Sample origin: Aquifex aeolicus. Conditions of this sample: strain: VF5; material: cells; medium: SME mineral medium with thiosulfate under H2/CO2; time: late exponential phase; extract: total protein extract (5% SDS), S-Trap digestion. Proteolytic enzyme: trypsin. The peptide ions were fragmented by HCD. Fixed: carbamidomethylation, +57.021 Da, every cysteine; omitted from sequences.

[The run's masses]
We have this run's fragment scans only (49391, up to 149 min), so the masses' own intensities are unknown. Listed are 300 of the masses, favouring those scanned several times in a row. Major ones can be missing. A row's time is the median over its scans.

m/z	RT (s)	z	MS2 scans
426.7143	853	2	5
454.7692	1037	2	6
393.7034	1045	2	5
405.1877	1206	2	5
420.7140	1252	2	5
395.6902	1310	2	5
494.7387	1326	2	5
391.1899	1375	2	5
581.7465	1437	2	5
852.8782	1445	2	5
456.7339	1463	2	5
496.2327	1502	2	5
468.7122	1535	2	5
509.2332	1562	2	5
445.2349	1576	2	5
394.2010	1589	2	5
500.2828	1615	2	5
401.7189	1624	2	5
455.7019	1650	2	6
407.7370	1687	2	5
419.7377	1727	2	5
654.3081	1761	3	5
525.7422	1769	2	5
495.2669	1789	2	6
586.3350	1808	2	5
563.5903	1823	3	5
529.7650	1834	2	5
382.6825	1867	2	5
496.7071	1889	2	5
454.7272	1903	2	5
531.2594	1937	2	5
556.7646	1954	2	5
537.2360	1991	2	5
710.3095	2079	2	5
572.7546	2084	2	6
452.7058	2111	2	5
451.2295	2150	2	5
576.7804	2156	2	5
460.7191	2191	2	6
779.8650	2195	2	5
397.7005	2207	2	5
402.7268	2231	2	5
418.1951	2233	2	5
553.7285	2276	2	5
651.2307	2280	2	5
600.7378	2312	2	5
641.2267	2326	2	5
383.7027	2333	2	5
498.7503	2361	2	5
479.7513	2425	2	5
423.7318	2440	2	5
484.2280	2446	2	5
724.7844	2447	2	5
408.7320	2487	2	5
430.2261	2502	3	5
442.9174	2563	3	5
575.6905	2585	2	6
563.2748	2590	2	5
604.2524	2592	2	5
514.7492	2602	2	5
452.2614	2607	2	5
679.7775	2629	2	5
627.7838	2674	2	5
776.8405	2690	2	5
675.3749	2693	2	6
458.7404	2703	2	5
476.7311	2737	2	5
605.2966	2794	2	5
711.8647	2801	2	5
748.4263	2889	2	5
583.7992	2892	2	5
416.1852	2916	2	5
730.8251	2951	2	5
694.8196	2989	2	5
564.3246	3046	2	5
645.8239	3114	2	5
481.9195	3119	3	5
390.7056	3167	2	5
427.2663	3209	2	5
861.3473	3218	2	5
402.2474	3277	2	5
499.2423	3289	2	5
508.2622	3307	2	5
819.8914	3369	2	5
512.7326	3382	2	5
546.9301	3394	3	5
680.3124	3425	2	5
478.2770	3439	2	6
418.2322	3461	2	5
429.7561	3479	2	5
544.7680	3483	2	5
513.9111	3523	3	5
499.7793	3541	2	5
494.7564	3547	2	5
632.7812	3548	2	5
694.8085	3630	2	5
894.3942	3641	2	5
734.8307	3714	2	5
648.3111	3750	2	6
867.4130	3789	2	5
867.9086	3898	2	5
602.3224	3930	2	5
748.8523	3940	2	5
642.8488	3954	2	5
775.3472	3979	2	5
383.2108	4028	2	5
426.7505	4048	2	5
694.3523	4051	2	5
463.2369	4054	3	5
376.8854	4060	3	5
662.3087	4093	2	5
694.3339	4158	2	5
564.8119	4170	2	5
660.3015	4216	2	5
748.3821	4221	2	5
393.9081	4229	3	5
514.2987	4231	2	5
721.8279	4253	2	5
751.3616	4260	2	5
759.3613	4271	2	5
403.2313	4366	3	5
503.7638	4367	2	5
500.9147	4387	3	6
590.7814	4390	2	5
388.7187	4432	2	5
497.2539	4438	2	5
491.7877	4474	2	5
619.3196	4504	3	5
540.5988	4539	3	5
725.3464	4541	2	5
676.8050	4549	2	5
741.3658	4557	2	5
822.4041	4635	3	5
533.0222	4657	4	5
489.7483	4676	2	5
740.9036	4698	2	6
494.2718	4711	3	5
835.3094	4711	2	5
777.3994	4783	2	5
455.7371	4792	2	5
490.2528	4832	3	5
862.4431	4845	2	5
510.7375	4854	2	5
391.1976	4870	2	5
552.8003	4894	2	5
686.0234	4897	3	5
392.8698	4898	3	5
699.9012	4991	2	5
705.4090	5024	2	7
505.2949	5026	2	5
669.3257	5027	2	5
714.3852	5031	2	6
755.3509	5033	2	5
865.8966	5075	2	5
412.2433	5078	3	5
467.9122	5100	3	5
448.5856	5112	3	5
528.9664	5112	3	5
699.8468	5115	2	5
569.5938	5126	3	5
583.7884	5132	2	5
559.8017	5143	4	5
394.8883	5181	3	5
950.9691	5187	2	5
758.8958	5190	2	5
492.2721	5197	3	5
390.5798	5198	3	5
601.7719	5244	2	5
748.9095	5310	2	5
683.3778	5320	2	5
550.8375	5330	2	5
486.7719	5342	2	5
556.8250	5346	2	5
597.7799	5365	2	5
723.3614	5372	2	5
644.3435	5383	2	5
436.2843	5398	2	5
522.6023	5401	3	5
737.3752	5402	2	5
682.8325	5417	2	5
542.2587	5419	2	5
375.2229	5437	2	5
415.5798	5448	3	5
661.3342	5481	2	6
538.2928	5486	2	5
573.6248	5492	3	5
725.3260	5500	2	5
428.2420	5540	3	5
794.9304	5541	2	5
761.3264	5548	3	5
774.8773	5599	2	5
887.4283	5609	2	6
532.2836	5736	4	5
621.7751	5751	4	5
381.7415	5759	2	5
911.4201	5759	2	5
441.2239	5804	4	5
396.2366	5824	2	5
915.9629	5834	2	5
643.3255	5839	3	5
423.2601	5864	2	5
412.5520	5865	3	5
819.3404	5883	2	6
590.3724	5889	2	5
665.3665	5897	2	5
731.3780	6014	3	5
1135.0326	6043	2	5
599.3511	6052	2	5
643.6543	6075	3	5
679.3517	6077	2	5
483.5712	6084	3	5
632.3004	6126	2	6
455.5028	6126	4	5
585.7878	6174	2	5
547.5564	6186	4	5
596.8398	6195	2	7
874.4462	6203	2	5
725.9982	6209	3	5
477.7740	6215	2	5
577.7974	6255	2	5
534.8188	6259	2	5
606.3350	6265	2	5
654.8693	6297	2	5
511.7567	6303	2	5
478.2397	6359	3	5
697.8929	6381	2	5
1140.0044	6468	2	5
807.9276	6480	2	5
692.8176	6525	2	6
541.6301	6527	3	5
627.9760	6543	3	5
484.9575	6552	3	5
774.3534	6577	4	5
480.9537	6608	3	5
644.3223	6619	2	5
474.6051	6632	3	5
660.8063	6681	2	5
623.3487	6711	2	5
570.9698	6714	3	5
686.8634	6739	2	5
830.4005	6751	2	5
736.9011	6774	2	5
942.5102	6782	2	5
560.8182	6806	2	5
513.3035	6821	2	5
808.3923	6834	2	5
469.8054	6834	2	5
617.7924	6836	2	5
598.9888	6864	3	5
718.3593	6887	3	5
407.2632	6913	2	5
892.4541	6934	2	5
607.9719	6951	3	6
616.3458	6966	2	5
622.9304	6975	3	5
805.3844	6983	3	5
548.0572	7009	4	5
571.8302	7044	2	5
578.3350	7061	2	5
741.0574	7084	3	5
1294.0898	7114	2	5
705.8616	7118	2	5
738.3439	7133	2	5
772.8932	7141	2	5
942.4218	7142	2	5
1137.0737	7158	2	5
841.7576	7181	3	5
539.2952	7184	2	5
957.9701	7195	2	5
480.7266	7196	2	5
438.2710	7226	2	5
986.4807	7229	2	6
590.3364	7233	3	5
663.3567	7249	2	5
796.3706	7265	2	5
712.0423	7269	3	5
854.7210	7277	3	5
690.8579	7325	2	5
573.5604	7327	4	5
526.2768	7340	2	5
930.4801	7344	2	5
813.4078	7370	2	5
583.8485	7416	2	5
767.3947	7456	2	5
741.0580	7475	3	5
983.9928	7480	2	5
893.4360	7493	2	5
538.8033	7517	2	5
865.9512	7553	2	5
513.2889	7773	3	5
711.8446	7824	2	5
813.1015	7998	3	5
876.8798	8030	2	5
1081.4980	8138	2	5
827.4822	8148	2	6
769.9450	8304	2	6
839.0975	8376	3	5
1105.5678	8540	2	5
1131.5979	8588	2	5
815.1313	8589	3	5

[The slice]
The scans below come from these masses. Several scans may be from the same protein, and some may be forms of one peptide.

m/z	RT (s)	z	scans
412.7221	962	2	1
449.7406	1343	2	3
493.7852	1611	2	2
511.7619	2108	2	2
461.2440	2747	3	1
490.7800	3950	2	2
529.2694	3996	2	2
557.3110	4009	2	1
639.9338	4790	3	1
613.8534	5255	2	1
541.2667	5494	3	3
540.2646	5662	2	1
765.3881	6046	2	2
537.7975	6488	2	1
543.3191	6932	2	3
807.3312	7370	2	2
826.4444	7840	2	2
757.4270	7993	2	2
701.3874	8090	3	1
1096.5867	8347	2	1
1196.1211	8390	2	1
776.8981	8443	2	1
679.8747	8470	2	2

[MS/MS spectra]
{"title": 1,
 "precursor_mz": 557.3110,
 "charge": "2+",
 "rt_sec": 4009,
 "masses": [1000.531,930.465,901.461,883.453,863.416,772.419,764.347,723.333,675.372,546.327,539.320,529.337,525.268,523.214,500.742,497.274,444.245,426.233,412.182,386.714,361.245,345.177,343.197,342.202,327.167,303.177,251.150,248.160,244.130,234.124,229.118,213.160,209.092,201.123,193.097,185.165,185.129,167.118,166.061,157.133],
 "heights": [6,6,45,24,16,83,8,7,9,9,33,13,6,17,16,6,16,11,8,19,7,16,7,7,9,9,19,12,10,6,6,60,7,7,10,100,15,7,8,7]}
Call: LVEPENALTK
Conf.: high, 99%
What each peak is:
- a2, 185.165
- y7, 772.419
- b2, 213.160
- y8, 901.461
- y8-H2O, 883.453
- y7++, 386.714
- int. AL, 185.129
- y2, 248.160
- y6, 675.372
- y5, 546.327
- int. PENA, 412.182
- int. AL-CO, 157.133
- y3, 361.245
- b3, 342.202
- int. VE-CO, 201.123
- y9, 1000.531
- int. VE, 229.118
- int. PENAL, 525.268

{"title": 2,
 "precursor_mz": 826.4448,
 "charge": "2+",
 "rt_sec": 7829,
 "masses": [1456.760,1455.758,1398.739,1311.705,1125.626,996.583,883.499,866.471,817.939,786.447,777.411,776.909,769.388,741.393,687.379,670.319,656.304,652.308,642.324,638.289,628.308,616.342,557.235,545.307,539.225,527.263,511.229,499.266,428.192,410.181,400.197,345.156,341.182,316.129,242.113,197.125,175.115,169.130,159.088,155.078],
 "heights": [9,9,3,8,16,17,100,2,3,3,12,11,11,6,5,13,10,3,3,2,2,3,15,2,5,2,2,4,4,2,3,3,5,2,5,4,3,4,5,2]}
Call: VPGSWEIPVAAGELAR
Conf.: high, 99%
What each peak is:
- y9, 883.499
- y10, 996.583
- y11, 1125.626
- int. PGSWE, 557.235
- int. PGSWEI, 670.319
- y15++ 13C, 777.411
- y15++, 776.909
- b7, 769.388
- b6, 656.304
- y14 13C, 1456.760
- y14, 1455.758
- y12, 1311.705
- a7, 741.393
- int. PGS, 242.113
- y7, 687.379
- b4, 341.182
- int. PGSW, 428.192
- a5, 499.266
- y6, 616.342
- y13, 1398.739
- y8, 786.447
- y5, 545.307
- a6, 628.308
- b5, 527.263
- int. WE, 316.129
- b6-H2O, 638.289
- y9-NH3, 866.471

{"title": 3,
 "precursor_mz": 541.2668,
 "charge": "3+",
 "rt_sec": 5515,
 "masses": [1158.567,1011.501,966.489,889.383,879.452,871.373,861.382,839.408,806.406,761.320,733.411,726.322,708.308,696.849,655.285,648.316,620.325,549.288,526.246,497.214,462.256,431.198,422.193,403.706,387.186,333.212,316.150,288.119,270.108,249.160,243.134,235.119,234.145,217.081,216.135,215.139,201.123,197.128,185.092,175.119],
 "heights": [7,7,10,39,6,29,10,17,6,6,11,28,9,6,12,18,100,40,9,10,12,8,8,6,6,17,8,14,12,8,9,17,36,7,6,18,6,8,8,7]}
Call: GATPHFDYIASEVSK
Conf.: high, 99%
What each peak is:
- y6, 620.325
- y5, 549.288
- b8, 889.383
- y2, 234.145
- b8-H2O, 871.373
- b7, 726.322
- y11++, 648.316
- y3, 333.212
- int. PH, 235.119
- int. ASE, 288.119
- int. ASE-H2O, 270.108
- y4, 462.256
- y7, 733.411
- int. PHFD, 497.214
- b7-H2O, 708.308
- int. SEV, 316.150
- y10, 1158.567
- int. SE, 217.081
- y9, 1011.501
- y8-NH3, 879.452
- int. ASEV, 387.186
- y12++, 696.849
- y2-H2O, 216.135

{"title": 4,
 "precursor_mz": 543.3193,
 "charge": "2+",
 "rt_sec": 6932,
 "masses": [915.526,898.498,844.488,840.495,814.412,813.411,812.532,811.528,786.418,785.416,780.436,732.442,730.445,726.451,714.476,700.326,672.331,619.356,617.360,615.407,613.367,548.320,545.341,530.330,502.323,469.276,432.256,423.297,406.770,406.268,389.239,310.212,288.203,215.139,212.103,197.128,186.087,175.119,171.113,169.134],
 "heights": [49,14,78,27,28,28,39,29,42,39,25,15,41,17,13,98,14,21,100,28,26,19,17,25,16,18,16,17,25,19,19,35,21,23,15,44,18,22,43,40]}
Call: GLANLSLELR
Conf.: high, 99%
What each peak is:
- y5, 617.360
- y7, 844.488
- y8, 915.526
- b2, 171.113
- y6, 730.445
- y4, 530.330
- y1, 175.119
- y2, 288.203
- b5, 469.276
- y8-NH3, 898.498
Probably co-isolated: RVEEEGLPVIILEK (3+, m/z 541.98): y3 389.239, y4 502.323, y5 615.407, b6 700.326, y6 714.476, y7 811.528, b7 813.411

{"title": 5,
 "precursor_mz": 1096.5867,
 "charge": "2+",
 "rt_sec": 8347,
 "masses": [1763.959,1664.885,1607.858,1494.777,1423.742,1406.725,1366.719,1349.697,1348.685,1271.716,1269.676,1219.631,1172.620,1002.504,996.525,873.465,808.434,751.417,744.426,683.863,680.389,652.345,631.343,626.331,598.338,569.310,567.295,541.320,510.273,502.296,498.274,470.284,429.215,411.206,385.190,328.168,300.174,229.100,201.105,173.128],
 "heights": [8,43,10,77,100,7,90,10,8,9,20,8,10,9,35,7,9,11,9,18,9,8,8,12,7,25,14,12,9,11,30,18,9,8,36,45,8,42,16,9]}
Call: TVPMVGIAGPPGLEELENQIK
Conf.: high, 99%
What each peak is:
- y13, 1423.742
- y12, 1366.719
- y14, 1494.777
- int. VPM, 328.168
- y16, 1664.885
- int. PM, 229.100
- int. PMVG, 385.190
- y19++, 996.525
- int. PMVGI, 498.274
- int. PMVGIA, 569.310
- y11, 1269.676
- y12++, 683.863
- int. PM-CO, 201.105
- b6-H2O, 567.295
- y11-H2O++, 626.331
- y4, 502.296
- b8-H2O, 751.417
- y10, 1172.620
- y15, 1607.858
- y12-NH3, 1349.697
- b5-H2O, 510.273
- y6, 744.426
- a2, 173.128
- y8, 1002.504
- b9-H2O, 808.434
- b4, 429.215
- y5, 631.343
- b4-H2O, 411.206
- y17, 1763.959
- y7, 873.465
- y13-NH3, 1406.725

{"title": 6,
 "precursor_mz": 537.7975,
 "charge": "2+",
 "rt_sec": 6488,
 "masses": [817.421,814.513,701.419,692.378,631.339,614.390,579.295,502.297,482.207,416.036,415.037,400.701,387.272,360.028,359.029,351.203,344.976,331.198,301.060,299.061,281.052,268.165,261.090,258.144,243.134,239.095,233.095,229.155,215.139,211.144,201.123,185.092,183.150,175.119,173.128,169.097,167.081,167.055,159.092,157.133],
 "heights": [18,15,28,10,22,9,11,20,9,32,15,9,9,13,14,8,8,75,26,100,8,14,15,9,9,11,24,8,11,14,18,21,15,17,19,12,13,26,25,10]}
Call: EMLSGLIPSK
Conf.: fairly high, 90%
What each peak is:
- y3, 331.198
- y7, 701.419
- a2, 233.095
- b2, 261.090
- y6, 614.390
- int. LSG, 258.144

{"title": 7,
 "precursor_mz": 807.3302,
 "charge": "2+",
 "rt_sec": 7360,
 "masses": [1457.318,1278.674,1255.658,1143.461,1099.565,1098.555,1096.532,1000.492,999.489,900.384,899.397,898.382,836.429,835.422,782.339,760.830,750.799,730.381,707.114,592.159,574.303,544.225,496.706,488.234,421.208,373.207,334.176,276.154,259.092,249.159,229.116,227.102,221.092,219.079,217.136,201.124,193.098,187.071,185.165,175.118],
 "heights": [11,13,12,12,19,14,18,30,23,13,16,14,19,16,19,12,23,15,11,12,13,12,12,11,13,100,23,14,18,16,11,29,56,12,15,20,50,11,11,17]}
Call: no confident match

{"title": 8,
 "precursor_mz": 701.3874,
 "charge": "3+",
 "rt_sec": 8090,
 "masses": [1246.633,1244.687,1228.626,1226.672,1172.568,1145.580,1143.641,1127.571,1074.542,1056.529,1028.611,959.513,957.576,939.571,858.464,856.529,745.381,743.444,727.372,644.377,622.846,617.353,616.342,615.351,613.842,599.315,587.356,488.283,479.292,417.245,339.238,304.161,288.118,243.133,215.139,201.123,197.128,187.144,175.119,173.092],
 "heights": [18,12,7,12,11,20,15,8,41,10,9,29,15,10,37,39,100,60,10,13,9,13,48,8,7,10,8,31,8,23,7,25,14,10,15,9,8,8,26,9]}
Call: KPITFGVITADTLEQAIER
Conf.: high, 99%
What each peak is:
- y6, 745.381
- b7, 743.444
- y5, 616.342
- y9, 1074.542
- b8, 856.529
- y7, 858.464
- y4, 488.283
- y8, 959.513
- y1, 175.119
- y2, 304.161
- y3, 417.245
- y10, 1145.580
- y11, 1246.633
- b11, 1143.641
- int. IT, 215.139
- b9, 957.576
- int. TAD, 288.118
- b6, 644.377
- b12, 1244.687
- b12-H2O, 1226.672
- int. LE, 243.133
- y5-NH3, 599.315
- y9-H2O, 1056.529
- y6-H2O, 727.372
- b9-H2O, 939.571
- b12++, 622.846
- b10, 1028.611
- int. TA, 173.092
- y10-H2O, 1127.571
- b9++, 479.292
- int. IT-CO, 187.144
- int. IT-H2O, 197.128
- b5, 587.356
- int. PITFGV, 615.351
- b12-H2O++, 613.842
- y11-H2O, 1228.626
- b3, 339.238

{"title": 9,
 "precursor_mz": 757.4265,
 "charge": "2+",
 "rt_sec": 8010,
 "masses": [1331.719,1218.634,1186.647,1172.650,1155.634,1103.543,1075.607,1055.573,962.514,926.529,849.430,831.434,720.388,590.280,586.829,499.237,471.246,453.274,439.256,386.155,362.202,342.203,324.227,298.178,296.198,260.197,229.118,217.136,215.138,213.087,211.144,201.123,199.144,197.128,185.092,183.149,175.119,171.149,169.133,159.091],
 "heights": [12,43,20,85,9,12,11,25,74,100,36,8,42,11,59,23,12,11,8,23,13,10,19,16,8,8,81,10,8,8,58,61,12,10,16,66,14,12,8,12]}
Call: DLLPILEGTTVNTK
Conf.: high, 99%
What each peak is:
- y11, 1172.650
- b2, 229.118
- y9, 962.514
- int. LP-CO, 183.149
- a2, 201.123
- y11++, 586.829
- int. LP, 211.144
- y7, 720.388
- y8, 849.430
- int. LLP, 324.227
- y3, 362.202
- int. PILE, 453.274
- y10, 1075.607
- b3, 342.203
- y11-NH3, 1155.634
- b4, 439.256

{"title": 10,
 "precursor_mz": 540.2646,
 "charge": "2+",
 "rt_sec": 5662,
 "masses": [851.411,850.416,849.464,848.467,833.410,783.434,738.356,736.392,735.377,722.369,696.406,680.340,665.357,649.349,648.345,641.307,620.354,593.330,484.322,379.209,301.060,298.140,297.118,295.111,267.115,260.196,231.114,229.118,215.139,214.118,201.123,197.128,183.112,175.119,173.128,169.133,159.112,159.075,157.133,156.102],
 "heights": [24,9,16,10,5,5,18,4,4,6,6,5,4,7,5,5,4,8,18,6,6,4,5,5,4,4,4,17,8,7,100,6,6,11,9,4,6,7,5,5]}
Call: DIEEGEFLK
Conf.: medium, 65%
What each peak is:
- a2, 201.123
- y7, 851.411
- b2, 229.118
- y5, 593.330
- y6, 722.369
- y7-H2O, 833.410
- y2, 260.196

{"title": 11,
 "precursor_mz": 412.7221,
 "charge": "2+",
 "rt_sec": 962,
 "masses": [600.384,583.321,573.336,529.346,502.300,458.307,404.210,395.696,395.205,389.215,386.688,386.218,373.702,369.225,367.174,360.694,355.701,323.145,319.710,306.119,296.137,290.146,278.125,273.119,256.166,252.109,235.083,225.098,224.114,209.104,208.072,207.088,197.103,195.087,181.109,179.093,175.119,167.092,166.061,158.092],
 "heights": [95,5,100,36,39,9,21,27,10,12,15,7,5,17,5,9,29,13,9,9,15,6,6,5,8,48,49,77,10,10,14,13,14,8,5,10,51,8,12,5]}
Call: NHALVDR
Conf.: high, 99%
What each peak is:
- y5, 573.336
- y1, 175.119
- b2-NH3, 235.083
- b2, 252.109
- y4, 502.300
- y6++, 355.701
- p-NH3++, 404.210
- b3, 323.145
- y3, 389.215
- a2, 224.114
- int. HA, 209.104
- b3-NH3, 306.119
- y2, 290.146
- y2-NH3, 273.119
- y1-NH3, 158.092
- int. HA-CO, 181.109

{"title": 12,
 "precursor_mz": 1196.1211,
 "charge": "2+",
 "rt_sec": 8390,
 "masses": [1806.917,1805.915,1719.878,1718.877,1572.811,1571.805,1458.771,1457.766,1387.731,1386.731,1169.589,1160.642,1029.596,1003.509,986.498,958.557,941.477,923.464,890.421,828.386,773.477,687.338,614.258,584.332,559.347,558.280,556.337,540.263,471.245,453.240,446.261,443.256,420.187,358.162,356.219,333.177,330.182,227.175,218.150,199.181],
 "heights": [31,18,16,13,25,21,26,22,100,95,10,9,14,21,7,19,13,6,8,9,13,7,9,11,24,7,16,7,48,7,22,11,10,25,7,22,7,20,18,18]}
Call: LLEDISFNAPEMAGQTIIIDAK via the M+2 peak
Conf.: high, 99%
What each peak is:
- y13 13C, 1387.731
- y13, 1386.731
- b4, 471.245
- y17 13C, 1806.917
- y14 13C, 1458.771
- y15 13C, 1572.811
- int. LED, 358.162
- y5, 559.347
- y3, 333.177
- y14, 1457.766
- y4, 446.261
- b9, 1003.509
- y15, 1571.805
- b2, 227.175
- y9, 958.557
- y2, 218.150
- y17, 1805.915
- a2, 199.181
- a5, 556.337
- y16 13C, 1719.878
- y10, 1029.596
- y16, 1718.877
- y7, 773.477
- b5, 584.332
- int. SFNA, 420.187
- int. PEMAGQ, 614.258
- y11, 1160.642
- b3, 356.219
- b4-H2O, 453.240

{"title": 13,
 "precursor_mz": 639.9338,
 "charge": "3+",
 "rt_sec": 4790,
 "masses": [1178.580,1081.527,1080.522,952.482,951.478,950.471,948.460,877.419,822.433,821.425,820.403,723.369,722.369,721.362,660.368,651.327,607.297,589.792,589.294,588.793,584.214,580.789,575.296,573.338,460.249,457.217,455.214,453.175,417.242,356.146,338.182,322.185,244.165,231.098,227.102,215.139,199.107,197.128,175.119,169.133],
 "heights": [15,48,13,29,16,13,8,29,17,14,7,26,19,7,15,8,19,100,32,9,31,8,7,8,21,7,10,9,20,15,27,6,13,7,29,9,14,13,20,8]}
Call: AHEDMPECAGCSLGIDR
Conf.: high, 99%
What each peak is:
- b5, 584.214
- y8, 877.419
- y4, 460.249
- y1, 175.119
- y6, 660.368
- b4, 453.175
- y9, 948.460
- y5, 573.338
- y7, 820.403

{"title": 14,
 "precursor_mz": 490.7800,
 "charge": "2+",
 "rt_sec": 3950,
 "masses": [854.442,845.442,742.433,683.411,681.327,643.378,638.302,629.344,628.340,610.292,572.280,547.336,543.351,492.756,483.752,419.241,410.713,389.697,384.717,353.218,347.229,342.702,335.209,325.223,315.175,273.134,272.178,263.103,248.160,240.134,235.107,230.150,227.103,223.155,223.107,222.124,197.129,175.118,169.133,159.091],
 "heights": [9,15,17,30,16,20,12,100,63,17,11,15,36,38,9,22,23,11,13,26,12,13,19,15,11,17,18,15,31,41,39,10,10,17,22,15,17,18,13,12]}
Call: [Gln->pyro-Glu]-QKLPENLR
Conf.: fairly high, 90%
What each peak is:
- y5, 628.340
- b2, 240.134
- b3, 353.218
- b2-NH3, 223.107
- b3-H2O, 335.209
- y1, 175.118
- b2-H2O, 222.124
- a3, 325.223

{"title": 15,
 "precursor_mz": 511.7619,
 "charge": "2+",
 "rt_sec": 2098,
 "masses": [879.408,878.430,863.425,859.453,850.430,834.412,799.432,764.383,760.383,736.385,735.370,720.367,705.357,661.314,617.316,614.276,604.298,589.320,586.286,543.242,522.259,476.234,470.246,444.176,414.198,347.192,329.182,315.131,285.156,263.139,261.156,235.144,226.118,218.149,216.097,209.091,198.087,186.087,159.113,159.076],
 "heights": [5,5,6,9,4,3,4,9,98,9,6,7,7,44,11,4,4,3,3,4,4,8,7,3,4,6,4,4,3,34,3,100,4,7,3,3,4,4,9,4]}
Call: YVVGQEEAK
Conf.: high, 99%
What each peak is:
- a2, 235.144
- y7, 760.383
- y6, 661.314
- b2, 263.139
- y8, 859.453
- y4, 476.234
- y2, 218.149
- y3, 347.192
- int. GQE, 315.131
- int. GQ, 186.087
- int. VGQE, 414.198
- y5, 604.298
- y3-H2O, 329.182
- y5-H2O, 586.286
- int. VGQ, 285.156

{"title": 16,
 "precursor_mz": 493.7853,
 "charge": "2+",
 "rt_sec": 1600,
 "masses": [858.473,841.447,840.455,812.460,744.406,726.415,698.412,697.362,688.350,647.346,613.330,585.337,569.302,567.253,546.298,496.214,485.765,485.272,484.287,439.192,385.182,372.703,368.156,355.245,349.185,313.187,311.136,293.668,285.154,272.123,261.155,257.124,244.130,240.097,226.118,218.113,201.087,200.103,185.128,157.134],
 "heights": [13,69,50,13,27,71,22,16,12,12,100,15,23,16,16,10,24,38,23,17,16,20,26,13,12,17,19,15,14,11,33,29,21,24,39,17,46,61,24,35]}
Call: RVVEELNK
Conf.: high, 99%
What each peak is:
- b5, 613.330
- b6, 726.415
- b7, 840.455
- p-NH3++, 485.272
- y2, 261.155
- b4, 484.287
- y2-NH3, 244.130
- a5, 585.337
- b3, 355.245
- a7, 812.460

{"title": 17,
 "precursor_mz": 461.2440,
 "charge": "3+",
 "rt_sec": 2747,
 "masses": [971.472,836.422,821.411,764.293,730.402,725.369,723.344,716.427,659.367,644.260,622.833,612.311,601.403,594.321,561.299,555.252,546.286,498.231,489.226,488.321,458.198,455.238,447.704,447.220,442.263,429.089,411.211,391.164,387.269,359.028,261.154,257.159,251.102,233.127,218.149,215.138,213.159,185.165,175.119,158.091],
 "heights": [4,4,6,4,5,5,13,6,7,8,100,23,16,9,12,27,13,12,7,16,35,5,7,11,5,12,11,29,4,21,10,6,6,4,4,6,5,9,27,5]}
Call: HGGREEDITLVR
Conf.: high, 99%
What each peak is:
- y11++, 622.833
- b7++, 391.164
- y1, 175.119
- y5, 601.403
- y4, 488.321
- b9++, 498.231
- y10++, 594.321
- int. LV-CO, 185.165
- b9-H2O++, 489.226
- b8++, 447.704
- y6, 716.427
- int. IT, 215.138
- y2-NH3, 257.159
- int. LV, 213.159
- y1-NH3, 158.091
- p-H2O+++, 455.238
- b7-NH3, 764.293
- y3, 387.269

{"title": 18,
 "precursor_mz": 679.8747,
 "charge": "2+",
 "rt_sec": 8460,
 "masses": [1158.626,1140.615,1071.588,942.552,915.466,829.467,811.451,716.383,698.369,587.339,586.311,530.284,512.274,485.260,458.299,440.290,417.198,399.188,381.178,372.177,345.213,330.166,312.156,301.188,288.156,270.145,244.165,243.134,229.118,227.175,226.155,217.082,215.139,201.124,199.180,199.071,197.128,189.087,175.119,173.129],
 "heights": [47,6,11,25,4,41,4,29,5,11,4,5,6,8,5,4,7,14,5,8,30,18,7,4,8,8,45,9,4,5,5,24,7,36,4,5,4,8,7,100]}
Call: SLSELLEELTPK
Conf.: high, 99%
What each peak is:
- a2, 173.129
- y10, 1158.626
- y2, 244.165
- y7, 829.467
- b2, 201.124
- y3, 345.213
- y6, 716.383
- y8, 942.552
- int. SE, 217.082
- int. LSE, 330.166
- b4-H2O, 399.188
- y5, 587.339
- y9, 1071.588
- int. EL, 243.134
- int. ELLE, 485.260
- int. LEE, 372.177
- b3-H2O, 270.145
- b3, 288.156
- int. SE-CO, 189.087
- b4, 417.198
- int. LT, 215.139
- int. LSE-H2O, 312.156
- b5-H2O, 512.274
- y10-H2O, 1140.615
- y4, 458.299
- y6-H2O, 698.369
- y2-H2O, 226.155
- int. SE-H2O, 199.071
- int. LL, 227.175
- b5, 530.284
- y7-H2O, 811.451
- int. LL-CO, 199.180
- int. LT-H2O, 197.128
- y4-H2O, 440.290

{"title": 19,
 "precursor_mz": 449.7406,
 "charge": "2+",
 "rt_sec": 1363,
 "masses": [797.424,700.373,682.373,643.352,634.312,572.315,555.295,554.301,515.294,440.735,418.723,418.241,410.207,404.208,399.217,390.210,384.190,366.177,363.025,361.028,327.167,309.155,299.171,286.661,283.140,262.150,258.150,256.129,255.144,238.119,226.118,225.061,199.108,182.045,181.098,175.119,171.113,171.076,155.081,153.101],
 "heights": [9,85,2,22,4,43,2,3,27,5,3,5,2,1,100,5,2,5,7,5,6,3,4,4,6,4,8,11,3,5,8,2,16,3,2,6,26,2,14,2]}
Call: TPGAGPGVSR
Conf.: high, 99%
What each peak is:
- y9++, 399.217
- y8, 700.373
- y6, 572.315
- y5, 515.294
- a2, 171.113
- y7, 643.352
- b2, 199.108
- int. PG, 155.081
- b3, 256.129
- y9, 797.424
- int. PGA, 226.118
- y5++, 258.150
- b4, 327.167
- y1, 175.119
- int. PGAG, 283.140
- p-H2O++, 440.735
- b3-H2O, 238.119
- y4, 418.241
- y9-H2O++, 390.210
- b5-H2O, 366.177
- y6++, 286.661
- y2, 262.150
- a4, 299.171
- b4-H2O, 309.155
- y6-H2O, 554.301
- b5, 384.190
- b2-H2O, 181.098

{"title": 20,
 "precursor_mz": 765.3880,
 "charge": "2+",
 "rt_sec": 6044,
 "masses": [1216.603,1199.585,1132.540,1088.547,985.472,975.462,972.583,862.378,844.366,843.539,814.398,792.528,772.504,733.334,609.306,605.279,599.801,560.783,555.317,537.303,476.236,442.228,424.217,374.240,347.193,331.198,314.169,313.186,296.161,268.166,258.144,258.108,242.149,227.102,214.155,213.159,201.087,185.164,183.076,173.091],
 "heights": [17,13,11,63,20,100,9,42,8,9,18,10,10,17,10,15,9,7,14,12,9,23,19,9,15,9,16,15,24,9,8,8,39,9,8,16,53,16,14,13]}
Call: EALQILEQEEAEK
Conf.: high, 99%
What each peak is:
- y8, 975.462
- y9, 1088.547
- b2, 201.087
- y7, 862.378
- int. LQ, 242.149
- b3-H2O, 296.161
- b4, 442.228
- b4-H2O, 424.217
- y10, 1216.603
- y6, 733.334
- b3, 314.169
- y3, 347.193
- y5, 605.279
- int. ALQ, 313.186
- b2-H2O, 183.076
- b5, 555.317
- a2, 173.091
- y10-NH3, 1199.585
- b5-H2O, 537.303
- y4, 476.236
- y10-H2O++, 599.801
- int. EQ, 258.108
- int. LQ-CO, 214.155
- y7-H2O, 844.366
- y2-H2O, 258.144

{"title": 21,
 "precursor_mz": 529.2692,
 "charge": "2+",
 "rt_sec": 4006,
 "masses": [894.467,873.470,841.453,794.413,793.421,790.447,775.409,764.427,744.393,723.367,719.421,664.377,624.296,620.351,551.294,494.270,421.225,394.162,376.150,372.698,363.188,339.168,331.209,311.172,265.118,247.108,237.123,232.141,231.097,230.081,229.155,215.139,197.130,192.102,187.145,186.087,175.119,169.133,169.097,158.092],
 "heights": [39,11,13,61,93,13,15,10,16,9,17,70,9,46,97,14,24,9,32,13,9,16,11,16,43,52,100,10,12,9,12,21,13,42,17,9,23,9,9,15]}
Call: YTEIGYVGR
Conf.: high, 99%
What each peak is:
- a2, 237.123
- y5, 551.294
- y7, 793.421
- y6, 664.377
- b2-H2O, 247.108
- b2, 265.118
- y8, 894.467
- b3-H2O, 376.150
- y1, 175.119
- y7-H2O, 775.409
- y1-NH3, 158.092
- y4, 494.270
- int. TE, 231.097
- y3, 331.209
- y2, 232.141
- b3, 394.162

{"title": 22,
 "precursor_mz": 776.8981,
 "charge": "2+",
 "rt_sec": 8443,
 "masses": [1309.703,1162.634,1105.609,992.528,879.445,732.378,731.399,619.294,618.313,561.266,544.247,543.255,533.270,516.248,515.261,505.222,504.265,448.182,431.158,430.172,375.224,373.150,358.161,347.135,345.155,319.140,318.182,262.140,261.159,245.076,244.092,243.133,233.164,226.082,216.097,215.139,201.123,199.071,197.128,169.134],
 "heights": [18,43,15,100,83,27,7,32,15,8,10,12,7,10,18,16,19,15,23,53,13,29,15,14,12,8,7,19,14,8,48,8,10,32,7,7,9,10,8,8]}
Call: ENFGIIFIDEIDK
Conf.: high, 99%
What each peak is:
- y8, 992.528
- y7, 879.445
- b4-H2O, 430.172
- b2, 244.092
- y10, 1162.634
- y5, 619.294
- b2-H2O, 226.082
- b3-H2O, 373.150
- y6, 732.378
- b4-NH3, 431.158
- y4, 504.265
- y2, 262.140
- y11, 1309.703
- y9, 1105.609
- b4, 448.182
- int. IDE, 358.161
- int. IF, 261.159
- y3, 375.224
- b5-H2O, 543.255
- int. IF-CO, 233.164
- int. NFG, 319.140
- b5, 561.266
- int. DE, 245.076
- int. EI, 243.133
- a2, 216.097
- int. FGI, 318.182
- int. EI-CO, 215.139
- a5, 533.270

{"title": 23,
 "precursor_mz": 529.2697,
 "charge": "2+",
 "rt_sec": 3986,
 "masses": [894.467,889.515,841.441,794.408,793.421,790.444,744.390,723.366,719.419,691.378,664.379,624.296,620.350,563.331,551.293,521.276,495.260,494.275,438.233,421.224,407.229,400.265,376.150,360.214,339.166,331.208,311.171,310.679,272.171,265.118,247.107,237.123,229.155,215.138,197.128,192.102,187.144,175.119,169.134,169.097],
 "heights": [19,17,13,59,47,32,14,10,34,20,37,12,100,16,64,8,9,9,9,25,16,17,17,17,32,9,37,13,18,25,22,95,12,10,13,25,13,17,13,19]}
The same precursor as scan 21 and at about the same time. Recurring here: that scan's b2, y1, y3, y4, y5, y6, y7 and y8.
Call: YTEIGYVGR
Conf.: high, 99%
What each peak is:
- a2, 237.123
- y5, 551.293
- y7, 793.421
- y6, 664.379
- b2, 265.118
- b2-H2O, 247.107
- y8, 894.467
- b3-H2O, 376.150
- y1, 175.119
- y4, 494.275
- y3, 331.208

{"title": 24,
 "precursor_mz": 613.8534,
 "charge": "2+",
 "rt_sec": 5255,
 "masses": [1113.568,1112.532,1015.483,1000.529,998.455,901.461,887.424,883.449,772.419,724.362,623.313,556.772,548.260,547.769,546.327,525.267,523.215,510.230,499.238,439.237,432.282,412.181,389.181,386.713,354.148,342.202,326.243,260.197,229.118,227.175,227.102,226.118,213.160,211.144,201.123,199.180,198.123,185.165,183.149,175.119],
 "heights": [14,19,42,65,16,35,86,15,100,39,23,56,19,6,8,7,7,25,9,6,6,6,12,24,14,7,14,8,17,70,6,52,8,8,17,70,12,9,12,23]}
Against scan 1, this peptide measures about 113.08 Da heavier. Recurring here: that scan's y5, y7, y7++, y8 and y9. Moved by the same mass: scan 1's b2 to 326.243 (b3 here).
Call: ILVEPENALTK
Conf.: high, 99%
What each peak is:
- y7, 772.419
- b2, 227.175
- a2, 199.180
- y9, 1000.529
- y8, 901.461
- y7++, 386.713
- int. VE-CO, 201.123
- int. VE, 229.118
- y8-H2O, 883.449
- b3, 326.243
- int. LV-CO, 185.165
- int. LV, 213.160
- y5, 546.327
- int. PENAL, 525.267
- int. LVE, 342.202
- int. PENA, 412.181
- int. EP, 227.102
- y4, 432.282

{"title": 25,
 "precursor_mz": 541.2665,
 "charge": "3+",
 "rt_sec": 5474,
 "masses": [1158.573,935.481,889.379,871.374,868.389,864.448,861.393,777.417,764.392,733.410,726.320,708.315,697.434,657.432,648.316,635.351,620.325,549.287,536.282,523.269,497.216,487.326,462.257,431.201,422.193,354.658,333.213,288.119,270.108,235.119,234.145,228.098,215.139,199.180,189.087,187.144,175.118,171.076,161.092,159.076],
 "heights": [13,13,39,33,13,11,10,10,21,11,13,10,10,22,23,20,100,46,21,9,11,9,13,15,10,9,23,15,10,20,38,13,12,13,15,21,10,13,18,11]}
The same precursor as scan 3. The peaks in common include that scan's y2, y3, y4, y5, y6, y7, y10 and y11++.
Call: GATPHFDYIASEVSK
Conf.: high, 99%
What each peak is:
- y6, 620.325
- y5, 549.287
- b8, 889.379
- y2, 234.145
- b8-H2O, 871.374
- y3, 333.213
- y11++, 648.316
- int. PH, 235.119
- int. ASE, 288.119
- y10, 1158.573
- y4, 462.257
- b7, 726.320
- int. AS, 159.076
- y7, 733.410
- int. PHFD, 497.216
- int. ASE-H2O, 270.108
- a8, 861.393
- b7-H2O, 708.315
- b7-H2O++, 354.658

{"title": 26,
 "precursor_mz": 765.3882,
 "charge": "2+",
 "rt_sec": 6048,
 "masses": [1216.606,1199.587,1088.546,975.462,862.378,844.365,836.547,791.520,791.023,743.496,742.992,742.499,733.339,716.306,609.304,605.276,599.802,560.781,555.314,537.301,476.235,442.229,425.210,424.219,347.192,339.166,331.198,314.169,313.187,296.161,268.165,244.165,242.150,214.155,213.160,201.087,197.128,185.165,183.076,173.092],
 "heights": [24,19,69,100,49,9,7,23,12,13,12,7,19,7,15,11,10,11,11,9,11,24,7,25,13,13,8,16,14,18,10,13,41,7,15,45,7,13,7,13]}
Same precursor as scan 20 and at about the same time. Shared peaks include that scan's y3, y4, y5, y6, y7, y8, y9 and y10.
Call: EALQILEQEEAEK
Conf.: high, 99%
What each peak is:
- y8, 975.462
- y9, 1088.546
- y7, 862.378
- b2, 201.087
- int. LQ, 242.150
- b4-H2O, 424.219
- y10, 1216.606
- b4, 442.229
- y6, 733.339
- y10-NH3, 1199.587
- b3-H2O, 296.161
- b3, 314.169
- int. ALQ, 313.187
- a2, 173.092
- y3, 347.192
- y5, 605.276
- y4, 476.235
- b5, 555.314
- y10-H2O++, 599.802
- y7-H2O, 844.365
- b5-H2O, 537.301
- y6-NH3, 716.306
- b2-H2O, 183.076
- int. LQ-CO, 214.155

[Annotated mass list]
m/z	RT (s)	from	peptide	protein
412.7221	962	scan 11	NHALVDR	ribH
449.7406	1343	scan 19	TPGAGPGVSR	hslU
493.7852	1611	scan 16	RVVEELNK	hslU
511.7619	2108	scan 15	YVVGQEEAK	hslU
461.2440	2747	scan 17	HGGREEDITLVR	ribH
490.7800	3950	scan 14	[Gln->pyro-Glu]-QKLPENLR	hslU
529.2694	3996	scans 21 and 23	YTEIGYVGR	hslU
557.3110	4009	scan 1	LVEPENALTK	hslU
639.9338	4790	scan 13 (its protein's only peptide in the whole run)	AHEDMPECAGCSLGIDR	genX (rests on one peptide)
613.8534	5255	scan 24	ILVEPENALTK	hslU
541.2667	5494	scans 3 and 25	GATPHFDYIASEVSK	ribH
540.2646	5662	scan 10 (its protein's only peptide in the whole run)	DIEEGEFLK (uncertain)	ctrA3, if the peptide is right (rests on one peptide)
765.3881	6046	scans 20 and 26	EALQILEQEEAEK	hslU
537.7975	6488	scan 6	EMLSGLIPSK	hslU
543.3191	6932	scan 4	GLANLSLELR	ribH
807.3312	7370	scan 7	not assigned	-
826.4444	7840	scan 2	VPGSWEIPVAAGELAR	ribH
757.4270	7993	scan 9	DLLPILEGTTVNTK	hslU
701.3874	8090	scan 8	KPITFGVITADTLEQAIER	ribH
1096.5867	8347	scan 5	TVPMVGIAGPPGLEELENQIK	hslU
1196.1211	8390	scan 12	LLEDISFNAPEMAGQTIIIDAK via the M+2 peak	hslU
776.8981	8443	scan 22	ENFGIIFIDEIDK	hslU
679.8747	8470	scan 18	SLSELLEELTPK	hslU

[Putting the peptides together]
- Scans 1, 5, 6, 9, 12, 14, 15, 16, 18, 19, 20, 21, 22, 23, 24 and 26: 14 peptides of ATP-dependent protease ATPase subunit HslU (hslU, O66574). These scans cover residues 5-33, 47-54, 95-103, 188-218, 227-239, 255-267, 272-281, 287-300, 350-360 and 409-430 of its 450 residues.
- Scans 2, 3, 4, 8, 11, 17 and 25: 6 peptides of 6,7-dimethyl-8-ribityllumazine synthase (ribH, O66529). These scans cover residues 23-29, 41-68 and 84-127 of its 154 residues.